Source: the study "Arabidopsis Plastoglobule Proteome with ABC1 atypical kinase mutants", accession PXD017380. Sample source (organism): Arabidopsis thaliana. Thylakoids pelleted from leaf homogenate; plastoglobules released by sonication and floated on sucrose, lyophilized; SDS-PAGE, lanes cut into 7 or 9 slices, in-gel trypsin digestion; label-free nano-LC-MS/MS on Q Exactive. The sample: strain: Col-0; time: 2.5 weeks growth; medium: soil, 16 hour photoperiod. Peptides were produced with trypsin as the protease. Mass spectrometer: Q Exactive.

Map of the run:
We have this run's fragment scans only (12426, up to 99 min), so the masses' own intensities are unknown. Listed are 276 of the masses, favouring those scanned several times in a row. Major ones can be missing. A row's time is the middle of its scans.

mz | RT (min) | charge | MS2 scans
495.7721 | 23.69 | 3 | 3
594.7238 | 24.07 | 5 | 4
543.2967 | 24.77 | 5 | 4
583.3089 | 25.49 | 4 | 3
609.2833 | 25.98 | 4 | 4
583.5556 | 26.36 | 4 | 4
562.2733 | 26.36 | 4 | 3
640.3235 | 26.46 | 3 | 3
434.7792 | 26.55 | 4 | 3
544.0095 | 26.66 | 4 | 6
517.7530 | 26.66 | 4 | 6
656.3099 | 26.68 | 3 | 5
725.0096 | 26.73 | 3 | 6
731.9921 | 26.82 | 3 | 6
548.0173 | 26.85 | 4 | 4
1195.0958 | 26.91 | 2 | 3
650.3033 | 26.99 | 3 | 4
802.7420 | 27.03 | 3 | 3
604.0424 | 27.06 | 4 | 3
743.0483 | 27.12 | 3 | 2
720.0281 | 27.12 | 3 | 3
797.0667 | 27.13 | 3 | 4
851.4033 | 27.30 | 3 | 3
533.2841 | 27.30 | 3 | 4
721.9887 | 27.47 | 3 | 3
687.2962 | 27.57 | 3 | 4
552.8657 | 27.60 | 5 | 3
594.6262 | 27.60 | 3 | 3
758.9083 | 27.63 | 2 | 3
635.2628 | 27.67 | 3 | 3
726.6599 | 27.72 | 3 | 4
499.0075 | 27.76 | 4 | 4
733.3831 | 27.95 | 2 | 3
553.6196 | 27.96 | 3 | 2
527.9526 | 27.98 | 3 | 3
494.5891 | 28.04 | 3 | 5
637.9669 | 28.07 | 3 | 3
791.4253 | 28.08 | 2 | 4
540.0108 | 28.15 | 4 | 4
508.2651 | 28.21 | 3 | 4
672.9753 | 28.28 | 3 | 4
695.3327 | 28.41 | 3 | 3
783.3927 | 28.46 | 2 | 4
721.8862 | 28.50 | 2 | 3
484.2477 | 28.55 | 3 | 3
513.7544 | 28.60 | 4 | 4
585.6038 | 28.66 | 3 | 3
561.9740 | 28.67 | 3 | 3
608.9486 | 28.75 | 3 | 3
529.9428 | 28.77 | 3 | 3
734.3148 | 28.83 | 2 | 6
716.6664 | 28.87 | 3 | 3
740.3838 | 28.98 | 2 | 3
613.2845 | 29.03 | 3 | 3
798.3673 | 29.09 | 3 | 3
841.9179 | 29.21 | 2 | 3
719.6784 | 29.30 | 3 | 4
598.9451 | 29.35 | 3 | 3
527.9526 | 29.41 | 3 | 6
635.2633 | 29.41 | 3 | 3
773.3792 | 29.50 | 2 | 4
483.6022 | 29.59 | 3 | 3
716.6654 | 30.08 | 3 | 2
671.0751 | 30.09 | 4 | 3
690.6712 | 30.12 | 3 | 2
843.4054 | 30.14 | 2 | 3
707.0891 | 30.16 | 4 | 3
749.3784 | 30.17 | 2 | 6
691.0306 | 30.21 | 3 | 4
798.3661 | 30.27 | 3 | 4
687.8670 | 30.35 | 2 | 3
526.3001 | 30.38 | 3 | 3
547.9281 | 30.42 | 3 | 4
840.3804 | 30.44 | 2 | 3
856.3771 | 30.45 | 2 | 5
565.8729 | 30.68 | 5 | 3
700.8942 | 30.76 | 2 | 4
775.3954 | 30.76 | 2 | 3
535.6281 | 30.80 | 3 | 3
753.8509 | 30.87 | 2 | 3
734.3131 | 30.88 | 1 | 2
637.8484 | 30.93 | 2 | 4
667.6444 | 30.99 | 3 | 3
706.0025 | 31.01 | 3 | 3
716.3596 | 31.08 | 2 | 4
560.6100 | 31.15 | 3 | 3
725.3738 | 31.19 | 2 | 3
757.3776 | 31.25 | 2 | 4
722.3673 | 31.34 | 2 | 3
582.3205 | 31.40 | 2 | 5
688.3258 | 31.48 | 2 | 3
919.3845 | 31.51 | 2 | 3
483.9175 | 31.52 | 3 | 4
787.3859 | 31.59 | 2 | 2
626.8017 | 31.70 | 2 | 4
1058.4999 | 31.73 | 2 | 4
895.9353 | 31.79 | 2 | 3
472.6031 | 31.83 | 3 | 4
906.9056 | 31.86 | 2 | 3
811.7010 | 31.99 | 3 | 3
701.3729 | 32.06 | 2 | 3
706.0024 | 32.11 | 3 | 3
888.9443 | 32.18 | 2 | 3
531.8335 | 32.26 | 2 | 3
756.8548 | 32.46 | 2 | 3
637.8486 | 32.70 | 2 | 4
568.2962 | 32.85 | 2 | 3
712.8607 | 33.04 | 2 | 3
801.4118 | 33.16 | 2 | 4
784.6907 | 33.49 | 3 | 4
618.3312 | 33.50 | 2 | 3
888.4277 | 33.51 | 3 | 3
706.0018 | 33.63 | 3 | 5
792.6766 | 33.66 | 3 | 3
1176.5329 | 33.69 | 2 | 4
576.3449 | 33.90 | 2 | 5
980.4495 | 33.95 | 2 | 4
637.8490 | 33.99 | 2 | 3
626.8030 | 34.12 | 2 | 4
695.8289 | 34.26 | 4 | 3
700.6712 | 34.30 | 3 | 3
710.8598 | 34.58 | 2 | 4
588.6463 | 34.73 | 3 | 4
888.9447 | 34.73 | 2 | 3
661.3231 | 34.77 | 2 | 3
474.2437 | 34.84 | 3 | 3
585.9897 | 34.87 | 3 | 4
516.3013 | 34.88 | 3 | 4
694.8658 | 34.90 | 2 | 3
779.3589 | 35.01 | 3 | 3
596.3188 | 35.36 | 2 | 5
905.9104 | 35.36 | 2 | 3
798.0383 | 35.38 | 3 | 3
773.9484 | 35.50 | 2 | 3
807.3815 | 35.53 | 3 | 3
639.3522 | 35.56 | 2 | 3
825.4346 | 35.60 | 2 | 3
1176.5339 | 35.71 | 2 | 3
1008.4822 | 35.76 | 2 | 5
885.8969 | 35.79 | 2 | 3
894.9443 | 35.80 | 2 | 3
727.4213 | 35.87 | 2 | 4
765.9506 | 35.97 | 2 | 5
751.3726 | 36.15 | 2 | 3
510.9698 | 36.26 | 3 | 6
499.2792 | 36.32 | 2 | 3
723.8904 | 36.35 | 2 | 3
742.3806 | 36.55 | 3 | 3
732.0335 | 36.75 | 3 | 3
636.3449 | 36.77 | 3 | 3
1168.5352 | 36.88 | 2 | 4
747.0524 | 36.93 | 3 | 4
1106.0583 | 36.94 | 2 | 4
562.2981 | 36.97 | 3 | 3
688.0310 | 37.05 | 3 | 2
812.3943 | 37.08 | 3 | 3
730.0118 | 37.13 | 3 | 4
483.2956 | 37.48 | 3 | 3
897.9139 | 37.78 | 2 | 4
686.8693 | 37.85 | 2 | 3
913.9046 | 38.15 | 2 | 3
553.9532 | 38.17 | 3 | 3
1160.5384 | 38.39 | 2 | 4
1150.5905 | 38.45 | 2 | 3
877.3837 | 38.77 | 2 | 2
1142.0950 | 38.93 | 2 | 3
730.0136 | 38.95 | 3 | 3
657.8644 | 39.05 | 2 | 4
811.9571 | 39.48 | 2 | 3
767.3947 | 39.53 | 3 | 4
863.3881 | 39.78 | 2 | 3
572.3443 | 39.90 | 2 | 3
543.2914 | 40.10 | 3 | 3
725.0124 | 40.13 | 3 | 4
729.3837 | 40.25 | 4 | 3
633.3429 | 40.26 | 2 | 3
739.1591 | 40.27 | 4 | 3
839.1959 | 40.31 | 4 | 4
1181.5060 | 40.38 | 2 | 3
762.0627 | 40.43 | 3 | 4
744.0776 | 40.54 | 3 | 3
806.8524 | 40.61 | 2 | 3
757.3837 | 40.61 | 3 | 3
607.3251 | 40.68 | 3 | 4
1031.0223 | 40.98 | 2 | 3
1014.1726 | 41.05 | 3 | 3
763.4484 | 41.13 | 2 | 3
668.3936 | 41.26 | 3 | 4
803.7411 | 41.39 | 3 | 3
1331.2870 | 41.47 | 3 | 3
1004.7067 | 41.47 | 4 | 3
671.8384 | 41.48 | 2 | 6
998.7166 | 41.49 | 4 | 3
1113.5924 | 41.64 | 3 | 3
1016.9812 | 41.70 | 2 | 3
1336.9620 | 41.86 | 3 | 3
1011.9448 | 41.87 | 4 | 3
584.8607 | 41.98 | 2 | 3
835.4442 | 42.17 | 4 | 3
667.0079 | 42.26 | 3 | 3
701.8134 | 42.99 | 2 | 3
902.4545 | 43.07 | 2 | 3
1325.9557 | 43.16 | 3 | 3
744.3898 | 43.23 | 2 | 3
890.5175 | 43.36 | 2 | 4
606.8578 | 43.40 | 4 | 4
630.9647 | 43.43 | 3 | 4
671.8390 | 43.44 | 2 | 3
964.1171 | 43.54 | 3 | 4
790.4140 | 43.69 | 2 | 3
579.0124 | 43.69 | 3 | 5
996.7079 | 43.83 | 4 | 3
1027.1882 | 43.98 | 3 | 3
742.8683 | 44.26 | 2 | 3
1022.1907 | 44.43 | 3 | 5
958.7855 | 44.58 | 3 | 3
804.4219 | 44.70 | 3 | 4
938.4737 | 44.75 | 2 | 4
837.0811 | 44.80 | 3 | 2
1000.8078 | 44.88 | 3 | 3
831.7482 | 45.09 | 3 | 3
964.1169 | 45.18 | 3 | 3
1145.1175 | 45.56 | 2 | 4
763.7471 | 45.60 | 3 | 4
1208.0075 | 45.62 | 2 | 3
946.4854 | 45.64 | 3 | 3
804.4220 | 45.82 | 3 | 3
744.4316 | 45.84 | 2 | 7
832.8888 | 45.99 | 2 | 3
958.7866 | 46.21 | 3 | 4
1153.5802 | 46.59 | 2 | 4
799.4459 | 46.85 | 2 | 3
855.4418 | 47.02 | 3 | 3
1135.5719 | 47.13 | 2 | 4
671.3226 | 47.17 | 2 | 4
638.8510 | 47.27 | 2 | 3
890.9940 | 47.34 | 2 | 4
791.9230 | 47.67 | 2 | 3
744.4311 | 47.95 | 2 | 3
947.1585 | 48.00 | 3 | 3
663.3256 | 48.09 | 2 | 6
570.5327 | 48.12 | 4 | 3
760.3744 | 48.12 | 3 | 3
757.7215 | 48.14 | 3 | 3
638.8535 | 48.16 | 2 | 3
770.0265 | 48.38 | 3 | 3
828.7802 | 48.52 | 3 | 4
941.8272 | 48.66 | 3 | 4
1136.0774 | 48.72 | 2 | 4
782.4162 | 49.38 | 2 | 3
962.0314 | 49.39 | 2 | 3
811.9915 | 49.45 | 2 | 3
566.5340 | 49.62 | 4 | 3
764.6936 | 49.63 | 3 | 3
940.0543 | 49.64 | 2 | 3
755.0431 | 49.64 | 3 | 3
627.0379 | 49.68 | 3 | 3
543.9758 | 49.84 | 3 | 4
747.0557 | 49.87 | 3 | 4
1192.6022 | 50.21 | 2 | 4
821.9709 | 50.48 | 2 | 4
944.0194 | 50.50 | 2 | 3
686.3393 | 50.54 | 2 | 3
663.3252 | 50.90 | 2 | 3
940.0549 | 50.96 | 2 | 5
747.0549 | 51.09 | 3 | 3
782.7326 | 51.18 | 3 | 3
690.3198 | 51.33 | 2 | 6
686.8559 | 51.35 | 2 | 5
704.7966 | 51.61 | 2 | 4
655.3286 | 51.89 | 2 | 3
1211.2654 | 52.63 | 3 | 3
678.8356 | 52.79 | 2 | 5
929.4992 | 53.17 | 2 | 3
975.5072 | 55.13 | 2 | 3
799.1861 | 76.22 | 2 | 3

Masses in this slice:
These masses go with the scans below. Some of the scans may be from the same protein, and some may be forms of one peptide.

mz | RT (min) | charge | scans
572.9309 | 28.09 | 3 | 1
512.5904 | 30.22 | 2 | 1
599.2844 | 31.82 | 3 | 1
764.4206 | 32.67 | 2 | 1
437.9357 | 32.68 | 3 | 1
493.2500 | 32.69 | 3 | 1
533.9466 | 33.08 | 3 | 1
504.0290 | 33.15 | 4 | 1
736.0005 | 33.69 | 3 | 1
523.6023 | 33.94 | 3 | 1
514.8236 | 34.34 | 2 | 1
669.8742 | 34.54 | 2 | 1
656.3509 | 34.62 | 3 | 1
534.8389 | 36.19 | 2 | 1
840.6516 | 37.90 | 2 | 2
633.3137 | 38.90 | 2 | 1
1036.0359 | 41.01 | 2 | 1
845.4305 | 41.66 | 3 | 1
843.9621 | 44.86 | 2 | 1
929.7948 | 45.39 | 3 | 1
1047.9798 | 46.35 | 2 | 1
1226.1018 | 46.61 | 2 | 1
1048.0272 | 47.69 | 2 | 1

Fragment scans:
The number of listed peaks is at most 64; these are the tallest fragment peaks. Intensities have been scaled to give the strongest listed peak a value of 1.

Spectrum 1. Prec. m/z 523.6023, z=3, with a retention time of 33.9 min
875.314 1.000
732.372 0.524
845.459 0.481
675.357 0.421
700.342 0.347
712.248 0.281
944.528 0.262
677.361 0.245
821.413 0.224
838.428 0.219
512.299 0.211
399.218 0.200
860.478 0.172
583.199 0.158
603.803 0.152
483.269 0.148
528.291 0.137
Fragment ions: 528.29 y4; 675.36 y5 +F; 732.37 y6 +G; 845.46 y7 +I; 944.53 y8 +V; 677.36 y13²⁺
Matches: {"TNSGGHAVIGFYFAK": 0.90}
Source protein: Chloroplast stem-loop binding protein of 41 kDa a, chloroplastic (CSP41A, Q9LYA9)

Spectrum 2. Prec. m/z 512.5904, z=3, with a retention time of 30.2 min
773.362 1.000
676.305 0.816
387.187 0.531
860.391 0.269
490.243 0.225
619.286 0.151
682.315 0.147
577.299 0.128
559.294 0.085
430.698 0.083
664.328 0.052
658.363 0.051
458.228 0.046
Fragment ions: 490.24 y3 +WER; 619.29 y4 +E; 676.31 y5 +G; 773.36 y6 +P; 387.19 y6²⁺; 860.39 y7 +S; 430.70 y7²⁺; 577.30 b5; 559.29 b5-H2O; 658.36 b6-H2O
Matches: {"FKAETVSPGEWER": 0.99}
Source protein: Protein LOW PSII ACCUMULATION 1, chloroplastic (LPA1, Q9SRY4)

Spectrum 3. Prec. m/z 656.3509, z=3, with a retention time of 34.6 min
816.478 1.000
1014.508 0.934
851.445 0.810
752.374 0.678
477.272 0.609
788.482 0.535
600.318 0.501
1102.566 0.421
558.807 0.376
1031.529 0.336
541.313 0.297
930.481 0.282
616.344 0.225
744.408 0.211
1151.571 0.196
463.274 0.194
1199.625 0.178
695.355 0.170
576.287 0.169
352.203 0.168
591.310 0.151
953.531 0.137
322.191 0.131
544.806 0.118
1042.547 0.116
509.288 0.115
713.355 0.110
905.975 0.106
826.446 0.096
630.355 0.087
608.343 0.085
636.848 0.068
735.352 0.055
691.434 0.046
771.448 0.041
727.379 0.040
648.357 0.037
Fragment ions: 322.19 y2 +FR; 695.36 y5 +PFE; 752.37 y6 +G; 851.45 y7 +V; 1014.51 y8 +Y; 1151.57 y9 +H; 576.29 y9²⁺; 905.98 y16²⁺; 509.29 b5; 352.20 b7²⁺ +PP; 816.48 b8 +L; 953.53 b9 +H; 477.27 b9²⁺; 558.81 b10²⁺ +Y; 608.34 b11²⁺ +V; 636.85 b12²⁺ +G; 735.35 y6-NH3; 788.48 a8
Matches: {"RPPTGPPLHYVGPFEFR": 0.99}
Source protein: indole-3-glycerol-phosphate synthase (AT9943_LOCUS21613, A0A7G2FGM4)
Apparently also in the isolation window: IPATWQGIEAAR, charge 2, m/z 656.86; its peaks: 616.34 y6; 744.41 y7; 930.48 y8; 1031.53 y9; 1102.57 y10; 1199.63 y11

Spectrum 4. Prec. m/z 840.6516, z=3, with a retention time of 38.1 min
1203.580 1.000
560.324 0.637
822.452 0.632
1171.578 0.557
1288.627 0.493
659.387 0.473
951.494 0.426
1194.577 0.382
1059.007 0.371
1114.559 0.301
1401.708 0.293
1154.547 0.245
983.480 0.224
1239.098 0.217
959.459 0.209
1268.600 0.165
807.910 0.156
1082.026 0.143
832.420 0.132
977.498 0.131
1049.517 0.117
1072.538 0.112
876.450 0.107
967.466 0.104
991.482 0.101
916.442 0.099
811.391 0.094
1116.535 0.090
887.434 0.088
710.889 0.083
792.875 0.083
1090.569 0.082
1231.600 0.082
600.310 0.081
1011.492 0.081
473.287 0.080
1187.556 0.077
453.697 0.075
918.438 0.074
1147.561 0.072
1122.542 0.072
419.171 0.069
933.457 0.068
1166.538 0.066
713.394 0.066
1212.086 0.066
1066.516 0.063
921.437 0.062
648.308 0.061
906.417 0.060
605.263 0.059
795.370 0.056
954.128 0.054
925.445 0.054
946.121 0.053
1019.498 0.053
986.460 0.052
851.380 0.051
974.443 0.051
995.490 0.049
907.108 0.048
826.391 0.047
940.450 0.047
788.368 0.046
Fragment ions: -
Matches: not identified

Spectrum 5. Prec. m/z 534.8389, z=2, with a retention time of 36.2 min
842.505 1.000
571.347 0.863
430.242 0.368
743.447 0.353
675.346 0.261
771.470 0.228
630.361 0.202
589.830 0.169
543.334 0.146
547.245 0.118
Fragment ions: 571.35 y5; 771.47 y7 +SI; 842.51 y8 +A
Matches: {"ILASIPVDLK": 0.90}
Source protein: Peptidyl-prolyl cis-trans isomerase CYP37, chloroplastic (CYP37, P82869)

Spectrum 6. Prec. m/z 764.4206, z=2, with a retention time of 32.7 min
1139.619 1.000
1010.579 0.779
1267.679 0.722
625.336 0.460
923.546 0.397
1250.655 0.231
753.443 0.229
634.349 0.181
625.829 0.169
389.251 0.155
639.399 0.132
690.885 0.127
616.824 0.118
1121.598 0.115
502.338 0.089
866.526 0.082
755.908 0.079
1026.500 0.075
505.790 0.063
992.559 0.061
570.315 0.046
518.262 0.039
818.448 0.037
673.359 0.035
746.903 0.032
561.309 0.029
Fragment ions: 389.25 y3 +TIR; 502.34 y4 +I; 639.40 y5 +H; 753.44 y6 +N; 866.53 y7 +L; 923.55 y8 +G; 1010.58 y9 +S; 505.79 y9²⁺; 1139.62 y10 +E; 570.32 y10²⁺; 1267.68 y11 +Q; 634.35 y11²⁺; 690.89 y12²⁺ +L; 518.26 b4; 1026.50 b9; 992.56 y9-H2O; 1121.60 y10-H2O; 561.31 y10-H2O²⁺; 1250.66 y11-NH3; 625.34 y11-H2O²⁺; 625.83 y11-NH3²⁺; 755.91 p-NH3²⁺
Matches: {"FLQESGLNHITIR": 0.99}
Source protein: hypothetical protein (AT9943_LOCUS17567, A0A7G2F3G0)

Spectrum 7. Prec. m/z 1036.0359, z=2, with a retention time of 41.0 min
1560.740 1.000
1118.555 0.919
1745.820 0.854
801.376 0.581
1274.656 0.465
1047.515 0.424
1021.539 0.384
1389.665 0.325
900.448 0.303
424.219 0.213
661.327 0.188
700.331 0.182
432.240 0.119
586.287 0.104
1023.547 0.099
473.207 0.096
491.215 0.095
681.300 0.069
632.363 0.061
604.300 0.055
Fragment ions: 424.22 y3 +YNK; 700.33 y5 +FE; 801.38 y6 +T; 900.45 y7 +V; 1047.52 y8 +F; 1118.56 y9 +A; 1274.66 y11 +GV; 1389.67 y12 +D; 1560.74 y14 +GN; 1745.82 y16 +GQ
Matches: {"ILVGQGNDGVAFVTFEYNK": 0.99}
Source protein: Myrosinase-binding protein 1 (MBP1, O65187) (or a close relative)

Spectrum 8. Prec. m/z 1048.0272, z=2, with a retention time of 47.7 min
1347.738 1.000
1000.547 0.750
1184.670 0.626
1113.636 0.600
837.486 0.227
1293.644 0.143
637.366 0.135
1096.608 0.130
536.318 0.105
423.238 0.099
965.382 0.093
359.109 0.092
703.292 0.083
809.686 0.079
Fragment ions: 423.24 y3 +FTR; 536.32 y4 +L; 637.37 y5 +T; 837.49 y7 +TV; 1000.55 y8 +Y; 1113.64 y9 +L; 1184.67 y10 +A; 1347.74 y11 +Y; 1096.61 y9-NH3; 965.38 b8-NH3
Matches: {"LFEDNEYALYTVTLFTR": 0.99}
Source protein: V-type proton ATPase subunit C (VHA-C, Q9SDS7)

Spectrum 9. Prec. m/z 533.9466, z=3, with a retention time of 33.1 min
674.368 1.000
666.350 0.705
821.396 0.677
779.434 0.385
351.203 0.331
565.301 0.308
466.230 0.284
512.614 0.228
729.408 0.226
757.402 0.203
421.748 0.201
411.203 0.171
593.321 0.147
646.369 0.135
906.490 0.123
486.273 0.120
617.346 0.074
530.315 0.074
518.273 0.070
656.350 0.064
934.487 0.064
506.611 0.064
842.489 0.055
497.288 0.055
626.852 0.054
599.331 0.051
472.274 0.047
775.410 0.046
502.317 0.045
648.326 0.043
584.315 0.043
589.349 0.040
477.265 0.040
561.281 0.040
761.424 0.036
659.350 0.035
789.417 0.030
Fragment ions: 351.20 y3 +FGK; 466.23 y4 +D; 565.30 y5 +V; 666.35 y6 +T; 779.43 y7 +I; 530.32 b4; 617.35 b5 +S; 674.37 b6 +G; 821.40 b7 +M[+15.9949]; 411.20 b7²⁺; 934.49 b8 +I; 518.27 b9²⁺ +T; 761.42 y7-H2O; 599.33 b5-H2O; 656.35 b6-H2O; 757.40 b7-CH4SO; 502.32 a4; 589.35 a5; 646.37 a6; 906.49 a8; 512.61 p-CH4SO³⁺
Matches: {"LRPYSGM[+15.9949]ITVDFGK": 0.99}
Source protein: At1g50450/F11F12_20 (At1g50450, Q94BZ0)

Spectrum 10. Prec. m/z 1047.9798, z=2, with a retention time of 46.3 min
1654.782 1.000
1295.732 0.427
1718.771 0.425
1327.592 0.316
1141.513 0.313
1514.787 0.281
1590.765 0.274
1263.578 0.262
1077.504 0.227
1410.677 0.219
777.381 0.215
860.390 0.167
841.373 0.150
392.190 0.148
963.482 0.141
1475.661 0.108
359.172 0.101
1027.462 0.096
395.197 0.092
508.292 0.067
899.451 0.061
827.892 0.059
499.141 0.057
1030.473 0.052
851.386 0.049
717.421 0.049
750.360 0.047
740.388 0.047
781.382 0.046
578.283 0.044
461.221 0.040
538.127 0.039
Fragment ions: 395.20 y3 +M[+15.9949]TK; 841.37 y7; 1027.46 y8 +W; 1141.51 y9 +N; 1327.59 y10 +W; 1718.77 y13 +PFF; 777.38 y7-CH4SO; 1077.50 y9-CH4SO; 1654.78 y13-CH4SO; 851.39 y13-NH3²⁺; 359.17 b4-H2O; 750.36 b7-H2O
Matches: {"FGTAPFFWNWGM[+15.9949]EIM[+15.9949]TK": 0.90}
Source protein: At1g50450/F11F12_20 (At1g50450, Q94BZ0)

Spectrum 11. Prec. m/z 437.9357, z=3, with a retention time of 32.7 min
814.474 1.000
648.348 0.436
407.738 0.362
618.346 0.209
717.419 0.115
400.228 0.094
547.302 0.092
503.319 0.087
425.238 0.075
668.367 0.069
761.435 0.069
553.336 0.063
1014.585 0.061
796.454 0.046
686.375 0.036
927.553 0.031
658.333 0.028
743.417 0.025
Fragment ions: 503.32 y4; 618.35 y5 +D; 717.42 y6 +V; 814.47 y7 +P; 407.74 y7²⁺; 927.55 y8 +I; 1014.59 y9 +S; 796.45 y7-H2O; 425.24 internal IPVD; 553.34 internal PVDLK; 668.37 internal PVDLKD
Matches: {"ILASIPVDLKDK": 0.99}
Source protein: Peptidyl-prolyl cis-trans isomerase CYP37, chloroplastic (CYP37, P82869)

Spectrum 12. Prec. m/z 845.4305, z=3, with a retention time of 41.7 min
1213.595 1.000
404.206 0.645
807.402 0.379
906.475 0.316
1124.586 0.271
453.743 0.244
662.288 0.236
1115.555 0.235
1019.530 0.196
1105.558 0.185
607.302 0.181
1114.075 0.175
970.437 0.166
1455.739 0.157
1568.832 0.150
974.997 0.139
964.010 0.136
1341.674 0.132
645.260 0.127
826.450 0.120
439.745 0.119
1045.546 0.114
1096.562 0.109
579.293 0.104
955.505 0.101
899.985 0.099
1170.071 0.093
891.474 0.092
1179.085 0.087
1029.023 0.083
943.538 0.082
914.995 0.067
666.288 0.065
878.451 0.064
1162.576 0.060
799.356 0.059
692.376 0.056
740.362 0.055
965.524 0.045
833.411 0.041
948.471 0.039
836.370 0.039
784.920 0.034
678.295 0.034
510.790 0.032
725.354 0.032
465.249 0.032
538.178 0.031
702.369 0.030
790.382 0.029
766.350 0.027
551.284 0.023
Fragment ions: 702.37 y6; 833.41 y7 +M; 1213.60 y10 +PPW; 607.30 y10²⁺; 1341.67 y11 +K; 1455.74 y12 +N; 1568.83 y13 +L; 784.92 y13²⁺; 915.00 y15²⁺ +FI; 1045.55 y17²⁺ +FN; 1124.59 y19²⁺ +GT; 906.48 y15-NH3²⁺; 836.37 b8-NH3; 948.47 b9-H2O
Matches: {"ASQGTFNFILNKPPWMVETEPK": 0.90}
Source protein: At1g50450/F11F12_20 (At1g50450, Q94BZ0)

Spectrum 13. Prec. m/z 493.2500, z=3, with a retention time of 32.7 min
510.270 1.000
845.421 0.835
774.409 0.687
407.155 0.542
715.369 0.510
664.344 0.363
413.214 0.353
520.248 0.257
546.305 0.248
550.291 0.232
Fragment ions: 413.21 y3 +HEK; 510.27 y4 +P; 845.42 y7 +STF; 407.16 b3 +YQD; 520.25 b4 +L
Matches: {"YQDLISTFPHEK": 0.90}
Source protein: Cytosolic sulfotransferase 18 (SOT18, Q9C9C9)

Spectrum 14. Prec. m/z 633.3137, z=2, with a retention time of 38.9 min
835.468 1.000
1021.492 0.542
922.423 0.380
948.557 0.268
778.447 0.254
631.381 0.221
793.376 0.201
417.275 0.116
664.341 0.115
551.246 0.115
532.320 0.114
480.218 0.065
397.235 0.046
Fragment ions: 480.22 y4; 551.25 y5 +A; 664.34 y6 +L; 793.38 y7 +E; 922.42 y8 +E; 1021.49 y9 +V
Matches: {"MLVEELADMSK": 0.99}
Source protein: Uncharacterized protein (C24_LOCUS20762, A0A5S9Y0X2)

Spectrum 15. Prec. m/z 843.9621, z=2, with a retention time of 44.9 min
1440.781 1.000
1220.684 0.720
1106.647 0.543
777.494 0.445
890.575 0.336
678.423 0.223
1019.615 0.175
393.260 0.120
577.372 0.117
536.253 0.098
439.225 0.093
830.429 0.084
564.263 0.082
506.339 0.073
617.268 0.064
Fragment ions: 506.34 y4; 577.37 y5 +A; 678.42 y6 +T; 777.49 y7 +V; 890.58 y8 +I; 1019.62 y9 +E; 1106.65 y10 +S; 1220.68 y11 +N; 1440.78 y13 +GY
Matches: {"VFGYNSEIVTALVFK": 0.99}
Source protein: Myrosinase-binding protein 1 (MBP1, O65187)

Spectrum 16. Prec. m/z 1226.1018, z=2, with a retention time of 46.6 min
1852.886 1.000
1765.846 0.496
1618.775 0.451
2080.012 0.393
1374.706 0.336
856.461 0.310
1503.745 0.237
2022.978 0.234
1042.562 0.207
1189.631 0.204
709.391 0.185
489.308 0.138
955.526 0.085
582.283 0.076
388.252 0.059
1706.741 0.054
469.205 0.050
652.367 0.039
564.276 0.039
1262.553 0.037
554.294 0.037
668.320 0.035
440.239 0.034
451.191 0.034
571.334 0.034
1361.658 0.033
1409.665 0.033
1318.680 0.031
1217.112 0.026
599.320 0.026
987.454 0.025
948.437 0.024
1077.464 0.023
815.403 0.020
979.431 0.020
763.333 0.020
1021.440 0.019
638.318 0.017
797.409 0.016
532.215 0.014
Fragment ions: 388.25 y4; 489.31 y5 +T; 652.37 y6 +Y; 709.39 y7 +G; 856.46 y8 +F; 955.53 y9 +V; 1042.56 y10 +S; 1189.63 y11 +F; 1374.71 y13 +GQ; 1503.75 y14 +E; 1618.78 y15 +D; 1765.85 y16 +F; 1852.89 y17 +S; 2022.98 y19 +GL; 2080.01 y20 +G; 599.32 b7; 948.44 b10 +SFD; 1077.46 b11 +E; 1262.55 b13 +GQ; 469.21 b6-NH3; 582.28 b7-NH3; 815.40 b9-H2O; 1217.11 p-H2O²⁺
Matches: {"NSGLGGLSFDEGQFSVFGYTIAGK": 0.99}
Source protein: Peptidyl-prolyl cis-trans isomerase CYP37, chloroplastic (CYP37, P82869)

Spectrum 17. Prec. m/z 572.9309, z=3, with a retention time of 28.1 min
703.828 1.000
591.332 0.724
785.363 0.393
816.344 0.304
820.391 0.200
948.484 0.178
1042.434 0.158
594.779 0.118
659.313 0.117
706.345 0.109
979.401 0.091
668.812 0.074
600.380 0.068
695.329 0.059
Fragment ions: 706.35 y6; 820.39 y7 +N; 948.48 y8 +K; 703.83 y12²⁺; 785.36 y13²⁺ +Y; 594.78 y10-H2O²⁺; 659.31 y11-H2O²⁺
Matches: {"FYAEEEKNDPEFAK": 0.90}
Source protein: Phosphoglycerate kinase 3, cytosolic (PGK3, Q9SAJ4)

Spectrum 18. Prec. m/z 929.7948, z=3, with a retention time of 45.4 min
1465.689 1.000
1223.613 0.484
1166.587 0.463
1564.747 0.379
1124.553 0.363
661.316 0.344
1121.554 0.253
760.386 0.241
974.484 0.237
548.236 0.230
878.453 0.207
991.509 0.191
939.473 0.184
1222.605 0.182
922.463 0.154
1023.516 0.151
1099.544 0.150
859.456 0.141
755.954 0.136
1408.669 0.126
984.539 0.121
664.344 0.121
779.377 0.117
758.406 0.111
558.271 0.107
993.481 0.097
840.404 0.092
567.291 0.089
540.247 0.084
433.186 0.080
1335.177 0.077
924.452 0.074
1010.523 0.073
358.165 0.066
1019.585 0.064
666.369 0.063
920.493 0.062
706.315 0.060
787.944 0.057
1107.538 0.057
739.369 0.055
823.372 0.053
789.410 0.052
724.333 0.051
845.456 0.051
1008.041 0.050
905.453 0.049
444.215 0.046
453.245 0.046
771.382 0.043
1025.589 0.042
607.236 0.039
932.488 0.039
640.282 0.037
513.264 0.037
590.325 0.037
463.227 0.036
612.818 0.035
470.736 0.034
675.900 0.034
Fragment ions: 548.24 y5; 661.32 y6 +L; 760.39 y7 +V; 859.46 y8 +V; 974.48 y9 +D; 1121.55 y10 +F; 1222.61 y11 +T; 1408.67 y13 +GE; 1465.69 y14 +G; 1564.75 y15 +V; 558.27 b5; 840.40 b8 +PAN; 939.47 b9 +V; 1010.52 b10 +A; 1124.55 b11 +N; 1223.61 b12 +V; 724.33 y14-H2O²⁺; 823.37 b8-NH3; 993.48 b10-NH3; 1107.54 b11-NH3; 453.25 internal PANVA; 567.29 internal PANVAN
Matches: {"TVWGNPANVANVVGGETFDVVLDNN[+0.9840]GK": 0.80, "TVWGNPANVANVVGGETFDVVLDN[+0.9840]NGK": 0.15}
Localization is not certain.
Source protein: Chloroplast stem-loop binding protein of 41 kDa a, chloroplastic (CSP41A, Q9LYA9)

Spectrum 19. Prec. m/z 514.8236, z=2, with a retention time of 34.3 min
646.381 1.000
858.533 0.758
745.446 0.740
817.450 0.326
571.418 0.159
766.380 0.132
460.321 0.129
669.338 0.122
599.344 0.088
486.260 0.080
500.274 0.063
Fragment ions: 460.32 y4; 646.38 y6 +GE; 745.45 y7 +V; 858.53 y8 +L
Matches: {"AVLVGESLIK": 0.90}
Source protein: indole-3-glycerol-phosphate synthase (AT9943_LOCUS21613, A0A7G2FGM4)

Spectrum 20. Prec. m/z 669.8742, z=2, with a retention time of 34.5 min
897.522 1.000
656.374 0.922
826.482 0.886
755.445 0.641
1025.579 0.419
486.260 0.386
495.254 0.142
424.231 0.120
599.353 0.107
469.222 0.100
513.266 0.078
Fragment ions: 599.35 y5; 656.37 y6 +G; 755.45 y7 +V; 826.48 y8 +A; 897.52 y9 +A; 1025.58 y10 +Q; 513.27 b5; 495.25 b5-H2O
Matches: {"EALQAAVGLPVDR": 0.99}
Source protein: Granule-bound starch synthase 1, chloroplastic/amyloplastic (GBSS1, Q9MAQ0)

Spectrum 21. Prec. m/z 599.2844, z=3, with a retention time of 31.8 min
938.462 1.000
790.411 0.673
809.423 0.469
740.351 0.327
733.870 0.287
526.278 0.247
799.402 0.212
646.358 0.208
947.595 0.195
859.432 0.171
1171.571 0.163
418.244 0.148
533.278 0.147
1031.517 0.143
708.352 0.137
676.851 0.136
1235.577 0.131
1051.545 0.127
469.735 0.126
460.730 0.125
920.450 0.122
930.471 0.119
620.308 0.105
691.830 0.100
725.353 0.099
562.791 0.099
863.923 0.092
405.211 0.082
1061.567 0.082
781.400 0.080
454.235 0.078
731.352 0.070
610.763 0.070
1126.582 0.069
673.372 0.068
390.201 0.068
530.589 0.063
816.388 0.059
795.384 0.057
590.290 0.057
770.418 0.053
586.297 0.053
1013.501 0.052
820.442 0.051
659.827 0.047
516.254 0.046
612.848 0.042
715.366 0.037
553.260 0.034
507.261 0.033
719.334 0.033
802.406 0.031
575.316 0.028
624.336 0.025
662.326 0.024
Fragment ions: 673.37 y5; 802.41 y6 +E; 859.43 y7 +G; 930.47 y8 +A; 1031.52 y9 +T; 1235.58 y11 +GM[+15.9949]; 691.83 y12²⁺ +F; 740.35 y13²⁺ +P; 1013.50 y9-H2O; 507.26 y9-H2O²⁺; 1171.57 y11-CH4SO; 659.83 y12-CH4SO²⁺; 708.35 y13-CH4SO²⁺; 731.35 y13-H2O²⁺; 795.38 y14-H2O²⁺
Matches: {"TSQPFGM[+15.9949]TAGEHFELK": 0.99}
Source protein: Myrosinase-binding protein 1 (MBP1, O65187) (or a close relative)

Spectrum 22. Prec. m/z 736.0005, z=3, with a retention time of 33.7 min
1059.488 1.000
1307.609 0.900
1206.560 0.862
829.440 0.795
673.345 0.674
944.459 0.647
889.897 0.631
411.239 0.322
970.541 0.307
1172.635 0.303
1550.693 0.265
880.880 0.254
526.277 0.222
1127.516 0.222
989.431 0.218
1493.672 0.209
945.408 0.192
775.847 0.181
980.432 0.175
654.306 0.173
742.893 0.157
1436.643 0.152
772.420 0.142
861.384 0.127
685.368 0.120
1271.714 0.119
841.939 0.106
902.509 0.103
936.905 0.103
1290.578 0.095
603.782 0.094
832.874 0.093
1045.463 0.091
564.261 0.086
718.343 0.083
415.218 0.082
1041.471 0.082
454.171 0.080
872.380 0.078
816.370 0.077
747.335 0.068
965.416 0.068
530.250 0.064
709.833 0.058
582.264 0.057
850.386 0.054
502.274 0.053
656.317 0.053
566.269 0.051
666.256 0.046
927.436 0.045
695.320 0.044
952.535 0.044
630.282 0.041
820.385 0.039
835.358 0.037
Fragment ions: 411.24 y3 +HVR; 526.28 y4 +D; 673.35 y5 +F; 772.42 y6 +V; 829.44 y7 +G; 415.22 y7²⁺; 944.46 y8 +D; 1059.49 y9 +D; 530.25 y9²⁺; 1206.56 y10 +F; 603.78 y10²⁺; 1307.61 y11 +T; 654.31 y11²⁺; 1436.64 y12 +E; 1493.67 y13 +G; 747.34 y13²⁺; 1550.69 y14 +G; 775.85 y14²⁺; 832.87 y15²⁺ +N; 861.38 y16²⁺ +G; 889.90 y17²⁺ +G; 989.43 y19²⁺ +AQ; 656.32 y5-NH3; 927.44 y8-NH3; 1041.47 y9-H2O; 1290.58 y11-NH3; 709.83 y12-H2O²⁺; 880.88 y17-H2O²⁺; 945.41 y18-NH3²⁺; 980.43 y19-H2O²⁺; 1045.46 y20-NH3²⁺; 695.32 b8-H2O
Matches: {"VEAQGGNGGETFDDGVFDHVR": 0.99}
Source protein: Myrosinase-binding protein 1 (MBP1, O65187)

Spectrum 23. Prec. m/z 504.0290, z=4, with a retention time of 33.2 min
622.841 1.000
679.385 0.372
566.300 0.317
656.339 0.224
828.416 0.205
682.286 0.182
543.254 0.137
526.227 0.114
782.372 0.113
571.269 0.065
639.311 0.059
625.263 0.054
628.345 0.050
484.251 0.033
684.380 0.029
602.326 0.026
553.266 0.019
Fragment ions: 602.33 y5; 828.42 y7 +PE; 566.30 y9²⁺ +FR; 622.84 y10²⁺ +L; 679.39 y11²⁺ +L; 543.25 b5; 656.34 b6 +I; 484.25 y8-NH3²⁺; 526.23 b5-NH3; 639.31 b6-NH3; 628.35 a6
Matches: {"KQDGNILLFRPEENAIR": 0.90}
Source protein: Branched-chain-amino-acid aminotransferase 5, chloroplastic (BCAT5, Q9FYA6)

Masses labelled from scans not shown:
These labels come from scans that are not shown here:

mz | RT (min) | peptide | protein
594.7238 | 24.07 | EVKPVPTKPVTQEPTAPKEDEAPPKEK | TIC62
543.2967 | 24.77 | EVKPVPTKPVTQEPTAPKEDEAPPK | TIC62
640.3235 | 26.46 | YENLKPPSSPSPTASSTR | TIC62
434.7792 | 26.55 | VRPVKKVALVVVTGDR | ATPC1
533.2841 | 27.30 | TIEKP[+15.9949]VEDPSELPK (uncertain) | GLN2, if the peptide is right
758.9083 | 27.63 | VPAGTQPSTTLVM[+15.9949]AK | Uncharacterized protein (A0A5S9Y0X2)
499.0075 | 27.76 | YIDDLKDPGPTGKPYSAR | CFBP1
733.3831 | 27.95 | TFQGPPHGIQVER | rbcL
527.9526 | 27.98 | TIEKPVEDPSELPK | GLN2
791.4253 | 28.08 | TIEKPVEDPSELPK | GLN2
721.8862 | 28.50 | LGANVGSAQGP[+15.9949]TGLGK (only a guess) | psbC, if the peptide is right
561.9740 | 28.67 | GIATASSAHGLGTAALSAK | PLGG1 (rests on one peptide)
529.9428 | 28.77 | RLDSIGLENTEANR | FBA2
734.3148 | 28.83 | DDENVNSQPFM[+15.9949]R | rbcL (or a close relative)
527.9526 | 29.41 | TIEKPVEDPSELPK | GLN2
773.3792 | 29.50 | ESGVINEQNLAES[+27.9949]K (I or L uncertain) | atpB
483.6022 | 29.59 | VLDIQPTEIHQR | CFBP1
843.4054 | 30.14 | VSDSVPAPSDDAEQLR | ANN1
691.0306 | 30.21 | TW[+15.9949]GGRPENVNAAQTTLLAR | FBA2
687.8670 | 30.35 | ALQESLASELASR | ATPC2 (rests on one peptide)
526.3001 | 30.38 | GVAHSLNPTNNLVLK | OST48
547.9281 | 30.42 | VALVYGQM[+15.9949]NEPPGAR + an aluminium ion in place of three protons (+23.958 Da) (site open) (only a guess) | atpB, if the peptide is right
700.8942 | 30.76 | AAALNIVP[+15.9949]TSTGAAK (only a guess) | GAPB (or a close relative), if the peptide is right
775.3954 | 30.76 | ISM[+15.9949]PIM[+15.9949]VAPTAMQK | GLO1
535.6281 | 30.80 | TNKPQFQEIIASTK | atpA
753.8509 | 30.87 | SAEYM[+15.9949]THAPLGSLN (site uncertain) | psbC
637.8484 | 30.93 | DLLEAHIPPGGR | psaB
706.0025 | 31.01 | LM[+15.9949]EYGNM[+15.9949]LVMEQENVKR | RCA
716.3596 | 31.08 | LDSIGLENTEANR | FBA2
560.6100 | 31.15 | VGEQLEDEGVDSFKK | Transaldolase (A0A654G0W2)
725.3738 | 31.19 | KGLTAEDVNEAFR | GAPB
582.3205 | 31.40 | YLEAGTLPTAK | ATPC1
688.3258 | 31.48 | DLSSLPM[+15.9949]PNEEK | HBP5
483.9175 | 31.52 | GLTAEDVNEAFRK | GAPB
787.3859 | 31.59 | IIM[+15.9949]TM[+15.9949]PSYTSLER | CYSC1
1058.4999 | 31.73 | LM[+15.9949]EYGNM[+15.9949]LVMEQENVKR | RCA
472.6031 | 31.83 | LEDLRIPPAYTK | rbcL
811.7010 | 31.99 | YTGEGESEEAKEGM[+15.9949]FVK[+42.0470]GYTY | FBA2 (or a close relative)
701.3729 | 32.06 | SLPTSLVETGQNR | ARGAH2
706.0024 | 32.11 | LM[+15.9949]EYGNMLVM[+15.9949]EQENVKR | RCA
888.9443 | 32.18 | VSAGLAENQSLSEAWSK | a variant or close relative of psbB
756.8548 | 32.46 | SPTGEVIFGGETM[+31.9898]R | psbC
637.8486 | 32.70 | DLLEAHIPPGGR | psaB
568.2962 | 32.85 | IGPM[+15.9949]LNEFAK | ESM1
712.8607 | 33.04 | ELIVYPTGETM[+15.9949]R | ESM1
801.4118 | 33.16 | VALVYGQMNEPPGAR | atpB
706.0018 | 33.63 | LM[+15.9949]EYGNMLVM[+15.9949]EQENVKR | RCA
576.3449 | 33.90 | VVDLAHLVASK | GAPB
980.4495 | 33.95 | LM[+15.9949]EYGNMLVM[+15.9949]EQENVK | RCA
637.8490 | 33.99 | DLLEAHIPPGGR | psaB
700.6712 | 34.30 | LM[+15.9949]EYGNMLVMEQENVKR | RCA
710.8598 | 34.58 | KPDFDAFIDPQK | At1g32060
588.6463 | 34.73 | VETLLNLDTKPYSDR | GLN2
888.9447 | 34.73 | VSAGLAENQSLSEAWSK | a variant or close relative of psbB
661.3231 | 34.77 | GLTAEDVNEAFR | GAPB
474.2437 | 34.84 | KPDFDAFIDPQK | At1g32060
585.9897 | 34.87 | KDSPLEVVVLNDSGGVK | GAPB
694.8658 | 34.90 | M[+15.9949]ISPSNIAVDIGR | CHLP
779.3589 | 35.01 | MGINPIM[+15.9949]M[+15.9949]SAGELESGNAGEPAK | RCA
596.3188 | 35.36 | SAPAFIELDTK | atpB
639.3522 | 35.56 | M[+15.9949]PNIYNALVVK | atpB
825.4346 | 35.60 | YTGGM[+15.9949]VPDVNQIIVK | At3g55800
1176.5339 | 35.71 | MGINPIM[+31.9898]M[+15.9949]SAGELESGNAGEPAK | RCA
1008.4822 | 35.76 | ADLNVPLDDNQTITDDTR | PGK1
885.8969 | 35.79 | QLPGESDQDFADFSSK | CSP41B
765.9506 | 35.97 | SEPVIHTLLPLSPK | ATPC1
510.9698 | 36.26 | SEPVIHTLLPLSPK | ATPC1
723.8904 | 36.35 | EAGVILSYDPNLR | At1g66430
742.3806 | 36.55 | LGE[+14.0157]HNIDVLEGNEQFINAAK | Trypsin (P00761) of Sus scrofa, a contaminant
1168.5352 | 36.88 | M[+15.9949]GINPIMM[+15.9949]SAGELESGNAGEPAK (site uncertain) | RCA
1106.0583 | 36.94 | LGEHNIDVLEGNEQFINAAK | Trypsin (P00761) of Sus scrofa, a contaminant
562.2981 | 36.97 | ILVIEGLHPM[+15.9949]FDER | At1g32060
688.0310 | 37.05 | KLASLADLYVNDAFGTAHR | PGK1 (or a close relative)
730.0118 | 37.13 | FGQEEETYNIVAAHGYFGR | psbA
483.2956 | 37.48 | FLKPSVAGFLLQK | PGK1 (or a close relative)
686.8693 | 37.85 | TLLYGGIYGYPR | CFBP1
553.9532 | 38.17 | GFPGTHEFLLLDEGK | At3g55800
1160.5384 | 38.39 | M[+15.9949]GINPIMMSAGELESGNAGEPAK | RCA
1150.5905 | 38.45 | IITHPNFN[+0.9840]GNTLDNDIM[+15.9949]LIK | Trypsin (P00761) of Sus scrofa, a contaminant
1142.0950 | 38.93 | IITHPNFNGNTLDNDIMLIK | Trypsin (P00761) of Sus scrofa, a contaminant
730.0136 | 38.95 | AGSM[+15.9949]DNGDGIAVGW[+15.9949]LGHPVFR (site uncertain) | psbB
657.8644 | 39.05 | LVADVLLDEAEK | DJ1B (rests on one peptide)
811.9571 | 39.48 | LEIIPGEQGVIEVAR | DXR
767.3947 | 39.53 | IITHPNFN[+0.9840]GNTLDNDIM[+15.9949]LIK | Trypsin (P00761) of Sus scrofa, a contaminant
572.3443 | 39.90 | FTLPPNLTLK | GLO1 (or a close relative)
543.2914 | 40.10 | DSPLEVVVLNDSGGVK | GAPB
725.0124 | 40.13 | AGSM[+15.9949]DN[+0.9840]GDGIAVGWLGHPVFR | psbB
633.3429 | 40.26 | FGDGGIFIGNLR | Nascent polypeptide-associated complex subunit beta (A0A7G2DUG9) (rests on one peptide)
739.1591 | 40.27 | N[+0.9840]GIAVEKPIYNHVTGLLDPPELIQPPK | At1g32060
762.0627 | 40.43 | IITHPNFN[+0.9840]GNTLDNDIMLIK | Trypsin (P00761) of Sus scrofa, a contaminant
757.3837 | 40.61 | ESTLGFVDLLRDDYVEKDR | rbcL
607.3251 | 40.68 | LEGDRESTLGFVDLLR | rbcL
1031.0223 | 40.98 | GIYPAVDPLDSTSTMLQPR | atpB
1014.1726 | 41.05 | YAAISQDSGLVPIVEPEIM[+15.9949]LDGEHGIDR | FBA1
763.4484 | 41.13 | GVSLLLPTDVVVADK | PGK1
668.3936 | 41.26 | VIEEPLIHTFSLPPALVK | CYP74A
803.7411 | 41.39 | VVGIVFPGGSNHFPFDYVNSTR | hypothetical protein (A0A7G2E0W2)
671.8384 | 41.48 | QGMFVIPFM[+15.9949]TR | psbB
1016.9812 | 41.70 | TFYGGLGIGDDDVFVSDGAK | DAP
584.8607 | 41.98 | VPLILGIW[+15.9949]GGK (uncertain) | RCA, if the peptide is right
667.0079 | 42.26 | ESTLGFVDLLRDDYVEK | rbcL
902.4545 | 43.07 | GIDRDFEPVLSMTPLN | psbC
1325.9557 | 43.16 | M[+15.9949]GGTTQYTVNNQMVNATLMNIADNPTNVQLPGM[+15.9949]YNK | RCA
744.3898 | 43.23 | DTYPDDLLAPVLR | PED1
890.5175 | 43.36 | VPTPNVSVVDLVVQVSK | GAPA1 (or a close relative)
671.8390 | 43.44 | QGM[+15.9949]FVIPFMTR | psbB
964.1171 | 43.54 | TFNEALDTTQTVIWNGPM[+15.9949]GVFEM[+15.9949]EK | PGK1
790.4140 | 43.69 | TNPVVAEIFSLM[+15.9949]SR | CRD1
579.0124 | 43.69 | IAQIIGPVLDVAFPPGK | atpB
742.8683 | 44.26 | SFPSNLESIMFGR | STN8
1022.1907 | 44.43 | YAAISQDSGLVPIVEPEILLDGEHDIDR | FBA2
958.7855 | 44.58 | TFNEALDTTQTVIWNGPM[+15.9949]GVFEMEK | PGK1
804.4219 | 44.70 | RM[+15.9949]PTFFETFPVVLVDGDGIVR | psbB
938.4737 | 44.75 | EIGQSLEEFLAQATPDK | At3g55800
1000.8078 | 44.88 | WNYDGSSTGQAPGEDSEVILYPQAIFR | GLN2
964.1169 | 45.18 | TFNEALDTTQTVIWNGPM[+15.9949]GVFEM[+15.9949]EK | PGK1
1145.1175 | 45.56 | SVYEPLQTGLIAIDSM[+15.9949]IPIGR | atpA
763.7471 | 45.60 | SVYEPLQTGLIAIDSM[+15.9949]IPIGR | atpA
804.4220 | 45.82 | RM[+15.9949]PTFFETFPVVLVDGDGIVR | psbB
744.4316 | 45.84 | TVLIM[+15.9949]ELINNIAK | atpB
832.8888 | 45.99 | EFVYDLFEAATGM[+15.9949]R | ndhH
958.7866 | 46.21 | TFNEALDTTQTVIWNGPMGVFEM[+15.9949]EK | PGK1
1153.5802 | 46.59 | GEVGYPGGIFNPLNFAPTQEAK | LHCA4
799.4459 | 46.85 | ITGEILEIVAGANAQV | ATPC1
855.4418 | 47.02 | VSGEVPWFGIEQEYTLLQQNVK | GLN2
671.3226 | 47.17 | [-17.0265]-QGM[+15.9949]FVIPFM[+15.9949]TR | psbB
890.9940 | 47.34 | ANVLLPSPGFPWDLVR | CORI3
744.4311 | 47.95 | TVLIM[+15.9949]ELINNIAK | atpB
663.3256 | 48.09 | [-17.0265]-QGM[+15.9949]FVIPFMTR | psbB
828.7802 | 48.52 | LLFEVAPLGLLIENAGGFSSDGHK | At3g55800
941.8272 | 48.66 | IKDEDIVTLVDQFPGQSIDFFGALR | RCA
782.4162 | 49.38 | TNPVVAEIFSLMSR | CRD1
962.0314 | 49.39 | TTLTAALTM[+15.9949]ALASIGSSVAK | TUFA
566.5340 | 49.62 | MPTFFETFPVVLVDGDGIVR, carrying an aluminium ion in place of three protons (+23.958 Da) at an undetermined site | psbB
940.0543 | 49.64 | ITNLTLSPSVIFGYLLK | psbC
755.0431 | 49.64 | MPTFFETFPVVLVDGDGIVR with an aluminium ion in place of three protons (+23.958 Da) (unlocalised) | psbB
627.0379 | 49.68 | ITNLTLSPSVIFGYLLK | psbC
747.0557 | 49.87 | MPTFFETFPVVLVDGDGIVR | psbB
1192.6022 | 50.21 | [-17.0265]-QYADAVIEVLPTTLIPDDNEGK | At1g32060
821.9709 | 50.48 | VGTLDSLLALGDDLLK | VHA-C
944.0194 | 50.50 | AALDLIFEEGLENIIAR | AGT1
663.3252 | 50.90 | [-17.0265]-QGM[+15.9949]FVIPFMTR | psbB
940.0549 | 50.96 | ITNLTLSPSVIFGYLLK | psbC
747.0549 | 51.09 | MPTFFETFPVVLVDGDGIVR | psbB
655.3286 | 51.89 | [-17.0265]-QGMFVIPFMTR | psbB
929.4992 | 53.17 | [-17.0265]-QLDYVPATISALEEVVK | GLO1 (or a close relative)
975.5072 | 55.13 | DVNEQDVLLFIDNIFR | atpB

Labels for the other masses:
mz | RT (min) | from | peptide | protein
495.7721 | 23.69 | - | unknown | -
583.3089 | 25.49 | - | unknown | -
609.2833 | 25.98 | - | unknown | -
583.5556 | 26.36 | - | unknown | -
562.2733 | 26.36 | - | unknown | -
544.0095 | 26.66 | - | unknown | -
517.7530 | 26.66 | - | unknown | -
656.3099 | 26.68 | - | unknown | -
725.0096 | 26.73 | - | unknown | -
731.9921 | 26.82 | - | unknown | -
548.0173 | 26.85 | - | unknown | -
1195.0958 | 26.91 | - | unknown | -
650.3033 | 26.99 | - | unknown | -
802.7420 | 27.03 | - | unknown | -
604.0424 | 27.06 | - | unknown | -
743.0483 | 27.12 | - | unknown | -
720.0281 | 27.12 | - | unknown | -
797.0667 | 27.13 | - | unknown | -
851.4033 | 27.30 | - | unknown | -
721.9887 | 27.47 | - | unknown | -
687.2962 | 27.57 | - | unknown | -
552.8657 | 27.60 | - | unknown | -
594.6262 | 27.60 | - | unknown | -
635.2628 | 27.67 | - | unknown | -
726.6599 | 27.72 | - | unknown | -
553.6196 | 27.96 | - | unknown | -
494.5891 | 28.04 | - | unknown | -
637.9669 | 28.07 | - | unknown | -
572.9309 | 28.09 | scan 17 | FYAEEEKNDPEFAK | PGK3
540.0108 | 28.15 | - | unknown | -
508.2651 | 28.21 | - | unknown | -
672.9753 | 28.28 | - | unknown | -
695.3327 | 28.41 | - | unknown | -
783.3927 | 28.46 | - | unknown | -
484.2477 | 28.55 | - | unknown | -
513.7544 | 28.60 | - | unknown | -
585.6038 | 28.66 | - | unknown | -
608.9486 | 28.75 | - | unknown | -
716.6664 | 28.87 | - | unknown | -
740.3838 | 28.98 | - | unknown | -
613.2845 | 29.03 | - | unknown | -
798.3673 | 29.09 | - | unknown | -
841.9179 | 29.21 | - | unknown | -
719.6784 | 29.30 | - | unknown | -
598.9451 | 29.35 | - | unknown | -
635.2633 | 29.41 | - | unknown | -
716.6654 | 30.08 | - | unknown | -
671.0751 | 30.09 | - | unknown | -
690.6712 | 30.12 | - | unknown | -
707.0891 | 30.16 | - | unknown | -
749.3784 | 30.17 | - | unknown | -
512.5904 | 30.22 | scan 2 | FKAETVSPGEWER | LPA1
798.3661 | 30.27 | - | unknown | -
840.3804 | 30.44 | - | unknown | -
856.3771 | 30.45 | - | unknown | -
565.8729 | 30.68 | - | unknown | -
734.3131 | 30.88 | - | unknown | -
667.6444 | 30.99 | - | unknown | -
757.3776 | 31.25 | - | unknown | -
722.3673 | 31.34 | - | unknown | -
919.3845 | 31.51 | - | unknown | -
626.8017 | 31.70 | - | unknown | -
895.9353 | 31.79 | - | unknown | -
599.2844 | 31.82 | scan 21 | TSQPFGM[+15.9949]TAGEHFELK | MBP1 (or a close relative)
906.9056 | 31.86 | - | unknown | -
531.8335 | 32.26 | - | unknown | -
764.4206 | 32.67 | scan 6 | FLQESGLNHITIR | hypothetical protein (A0A7G2F3G0)
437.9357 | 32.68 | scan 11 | ILASIPVDLKDK | CYP37
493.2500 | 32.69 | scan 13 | YQDLISTFPHEK | SOT18
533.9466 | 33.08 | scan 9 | LRPYSGM[+15.9949]ITVDFGK | At1g50450/F11F12_20 (Q94BZ0)
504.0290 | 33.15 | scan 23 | KQDGNILLFRPEENAIR | BCAT5
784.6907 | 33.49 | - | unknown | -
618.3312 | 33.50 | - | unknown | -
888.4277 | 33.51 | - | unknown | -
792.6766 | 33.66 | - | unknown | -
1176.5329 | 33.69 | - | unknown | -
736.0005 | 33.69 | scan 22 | VEAQGGNGGETFDDGVFDHVR | MBP1
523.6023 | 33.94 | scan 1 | TNSGGHAVIGFYFAK | CSP41A
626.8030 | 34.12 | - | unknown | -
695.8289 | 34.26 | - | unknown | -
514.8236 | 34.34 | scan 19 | AVLVGESLIK | indole-3-glycerol-phosphate synthase (A0A7G2FGM4)
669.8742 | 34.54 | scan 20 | EALQAAVGLPVDR | GBSS1
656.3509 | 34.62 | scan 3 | RPPTGPPLHYVGPFEFR | indole-3-glycerol-phosphate synthase (A0A7G2FGM4)
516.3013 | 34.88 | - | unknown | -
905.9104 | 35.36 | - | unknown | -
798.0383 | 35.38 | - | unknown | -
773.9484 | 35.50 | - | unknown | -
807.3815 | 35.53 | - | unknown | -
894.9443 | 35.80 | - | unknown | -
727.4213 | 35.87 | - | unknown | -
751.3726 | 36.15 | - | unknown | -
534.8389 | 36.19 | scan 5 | ILASIPVDLK | CYP37
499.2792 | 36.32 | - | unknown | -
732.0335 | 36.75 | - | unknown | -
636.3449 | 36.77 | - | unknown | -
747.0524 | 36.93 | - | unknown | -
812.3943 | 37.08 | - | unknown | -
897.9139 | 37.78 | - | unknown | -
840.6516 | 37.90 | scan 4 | unknown | -
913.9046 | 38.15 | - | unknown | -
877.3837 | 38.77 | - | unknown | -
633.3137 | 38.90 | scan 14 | MLVEELADMSK | Uncharacterized protein (A0A5S9Y0X2)
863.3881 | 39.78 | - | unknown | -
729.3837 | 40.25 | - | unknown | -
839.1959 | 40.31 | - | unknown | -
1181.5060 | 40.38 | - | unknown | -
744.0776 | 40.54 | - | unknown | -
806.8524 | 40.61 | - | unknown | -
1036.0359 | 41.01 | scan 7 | ILVGQGNDGVAFVTFEYNK | MBP1 (or a close relative)
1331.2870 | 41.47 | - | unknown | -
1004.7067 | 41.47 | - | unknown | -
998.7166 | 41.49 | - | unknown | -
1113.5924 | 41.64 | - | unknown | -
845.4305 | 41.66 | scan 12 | ASQGTFNFILNKPPWMVETEPK | At1g50450/F11F12_20 (Q94BZ0)
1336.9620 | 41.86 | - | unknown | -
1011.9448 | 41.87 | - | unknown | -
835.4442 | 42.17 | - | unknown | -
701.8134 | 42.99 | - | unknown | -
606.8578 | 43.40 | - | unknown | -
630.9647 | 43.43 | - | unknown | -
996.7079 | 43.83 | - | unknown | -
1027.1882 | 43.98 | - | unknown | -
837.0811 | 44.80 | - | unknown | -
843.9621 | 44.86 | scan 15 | VFGYNSEIVTALVFK | MBP1
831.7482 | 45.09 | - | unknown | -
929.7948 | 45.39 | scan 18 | TVWGNPANVANVVGGETFDVVLDNN[+0.9840]GK (site uncertain) | CSP41A
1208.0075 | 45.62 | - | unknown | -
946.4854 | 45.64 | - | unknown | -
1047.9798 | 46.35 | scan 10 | FGTAPFFWNWGM[+15.9949]EIM[+15.9949]TK | At1g50450/F11F12_20 (Q94BZ0)
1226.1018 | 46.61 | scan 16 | NSGLGGLSFDEGQFSVFGYTIAGK | CYP37
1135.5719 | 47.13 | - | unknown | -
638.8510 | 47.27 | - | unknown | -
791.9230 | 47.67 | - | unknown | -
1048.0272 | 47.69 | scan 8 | LFEDNEYALYTVTLFTR | VHA-C
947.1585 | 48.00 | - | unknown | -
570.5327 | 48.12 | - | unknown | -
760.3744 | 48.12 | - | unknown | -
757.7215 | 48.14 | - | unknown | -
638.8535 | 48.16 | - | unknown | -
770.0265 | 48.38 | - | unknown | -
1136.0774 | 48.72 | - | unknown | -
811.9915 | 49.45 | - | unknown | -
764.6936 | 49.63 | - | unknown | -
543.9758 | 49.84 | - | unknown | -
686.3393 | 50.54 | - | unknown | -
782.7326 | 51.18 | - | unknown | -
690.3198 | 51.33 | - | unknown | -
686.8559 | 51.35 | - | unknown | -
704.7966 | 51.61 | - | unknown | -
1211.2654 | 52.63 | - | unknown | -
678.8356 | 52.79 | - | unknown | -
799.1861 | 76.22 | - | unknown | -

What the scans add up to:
- Scans 1 and 18: 2 peptides of Chloroplast stem-loop binding protein of 41 kDa a, chloroplastic (CSP41A, Q9LYA9). These scans cover residues 87-101 and 141-167 of its 406 residues.
- Scans 3 and 19: 2 peptides of indole-3-glycerol-phosphate synthase (AT9943_LOCUS21613, A0A7G2FGM4). These scans cover residues 185-201 and 455-464 of its 482 residues.
- Scans 5, 11 and 16: 3 peptides of Peptidyl-prolyl cis-trans isomerase CYP37, chloroplastic (CYP37, P82869). These scans cover residues 184-195 and 406-429 of its 466 residues.
- Scans 7, 15, 21 and 22: 4 peptides of Myrosinase-binding protein 1 (MBP1, O65187). These scans cover residues 160-180, 238-252, 335-353 and 412-427 of its 462 residues. 2 of the peptides could also come from a close relative.
- Scans 9, 10 and 12: 3 peptides of At1g50450/F11F12_20 (At1g50450, Q94BZ0). These scans cover residues 236-249, 280-296 and 399-420 of its 428 residues.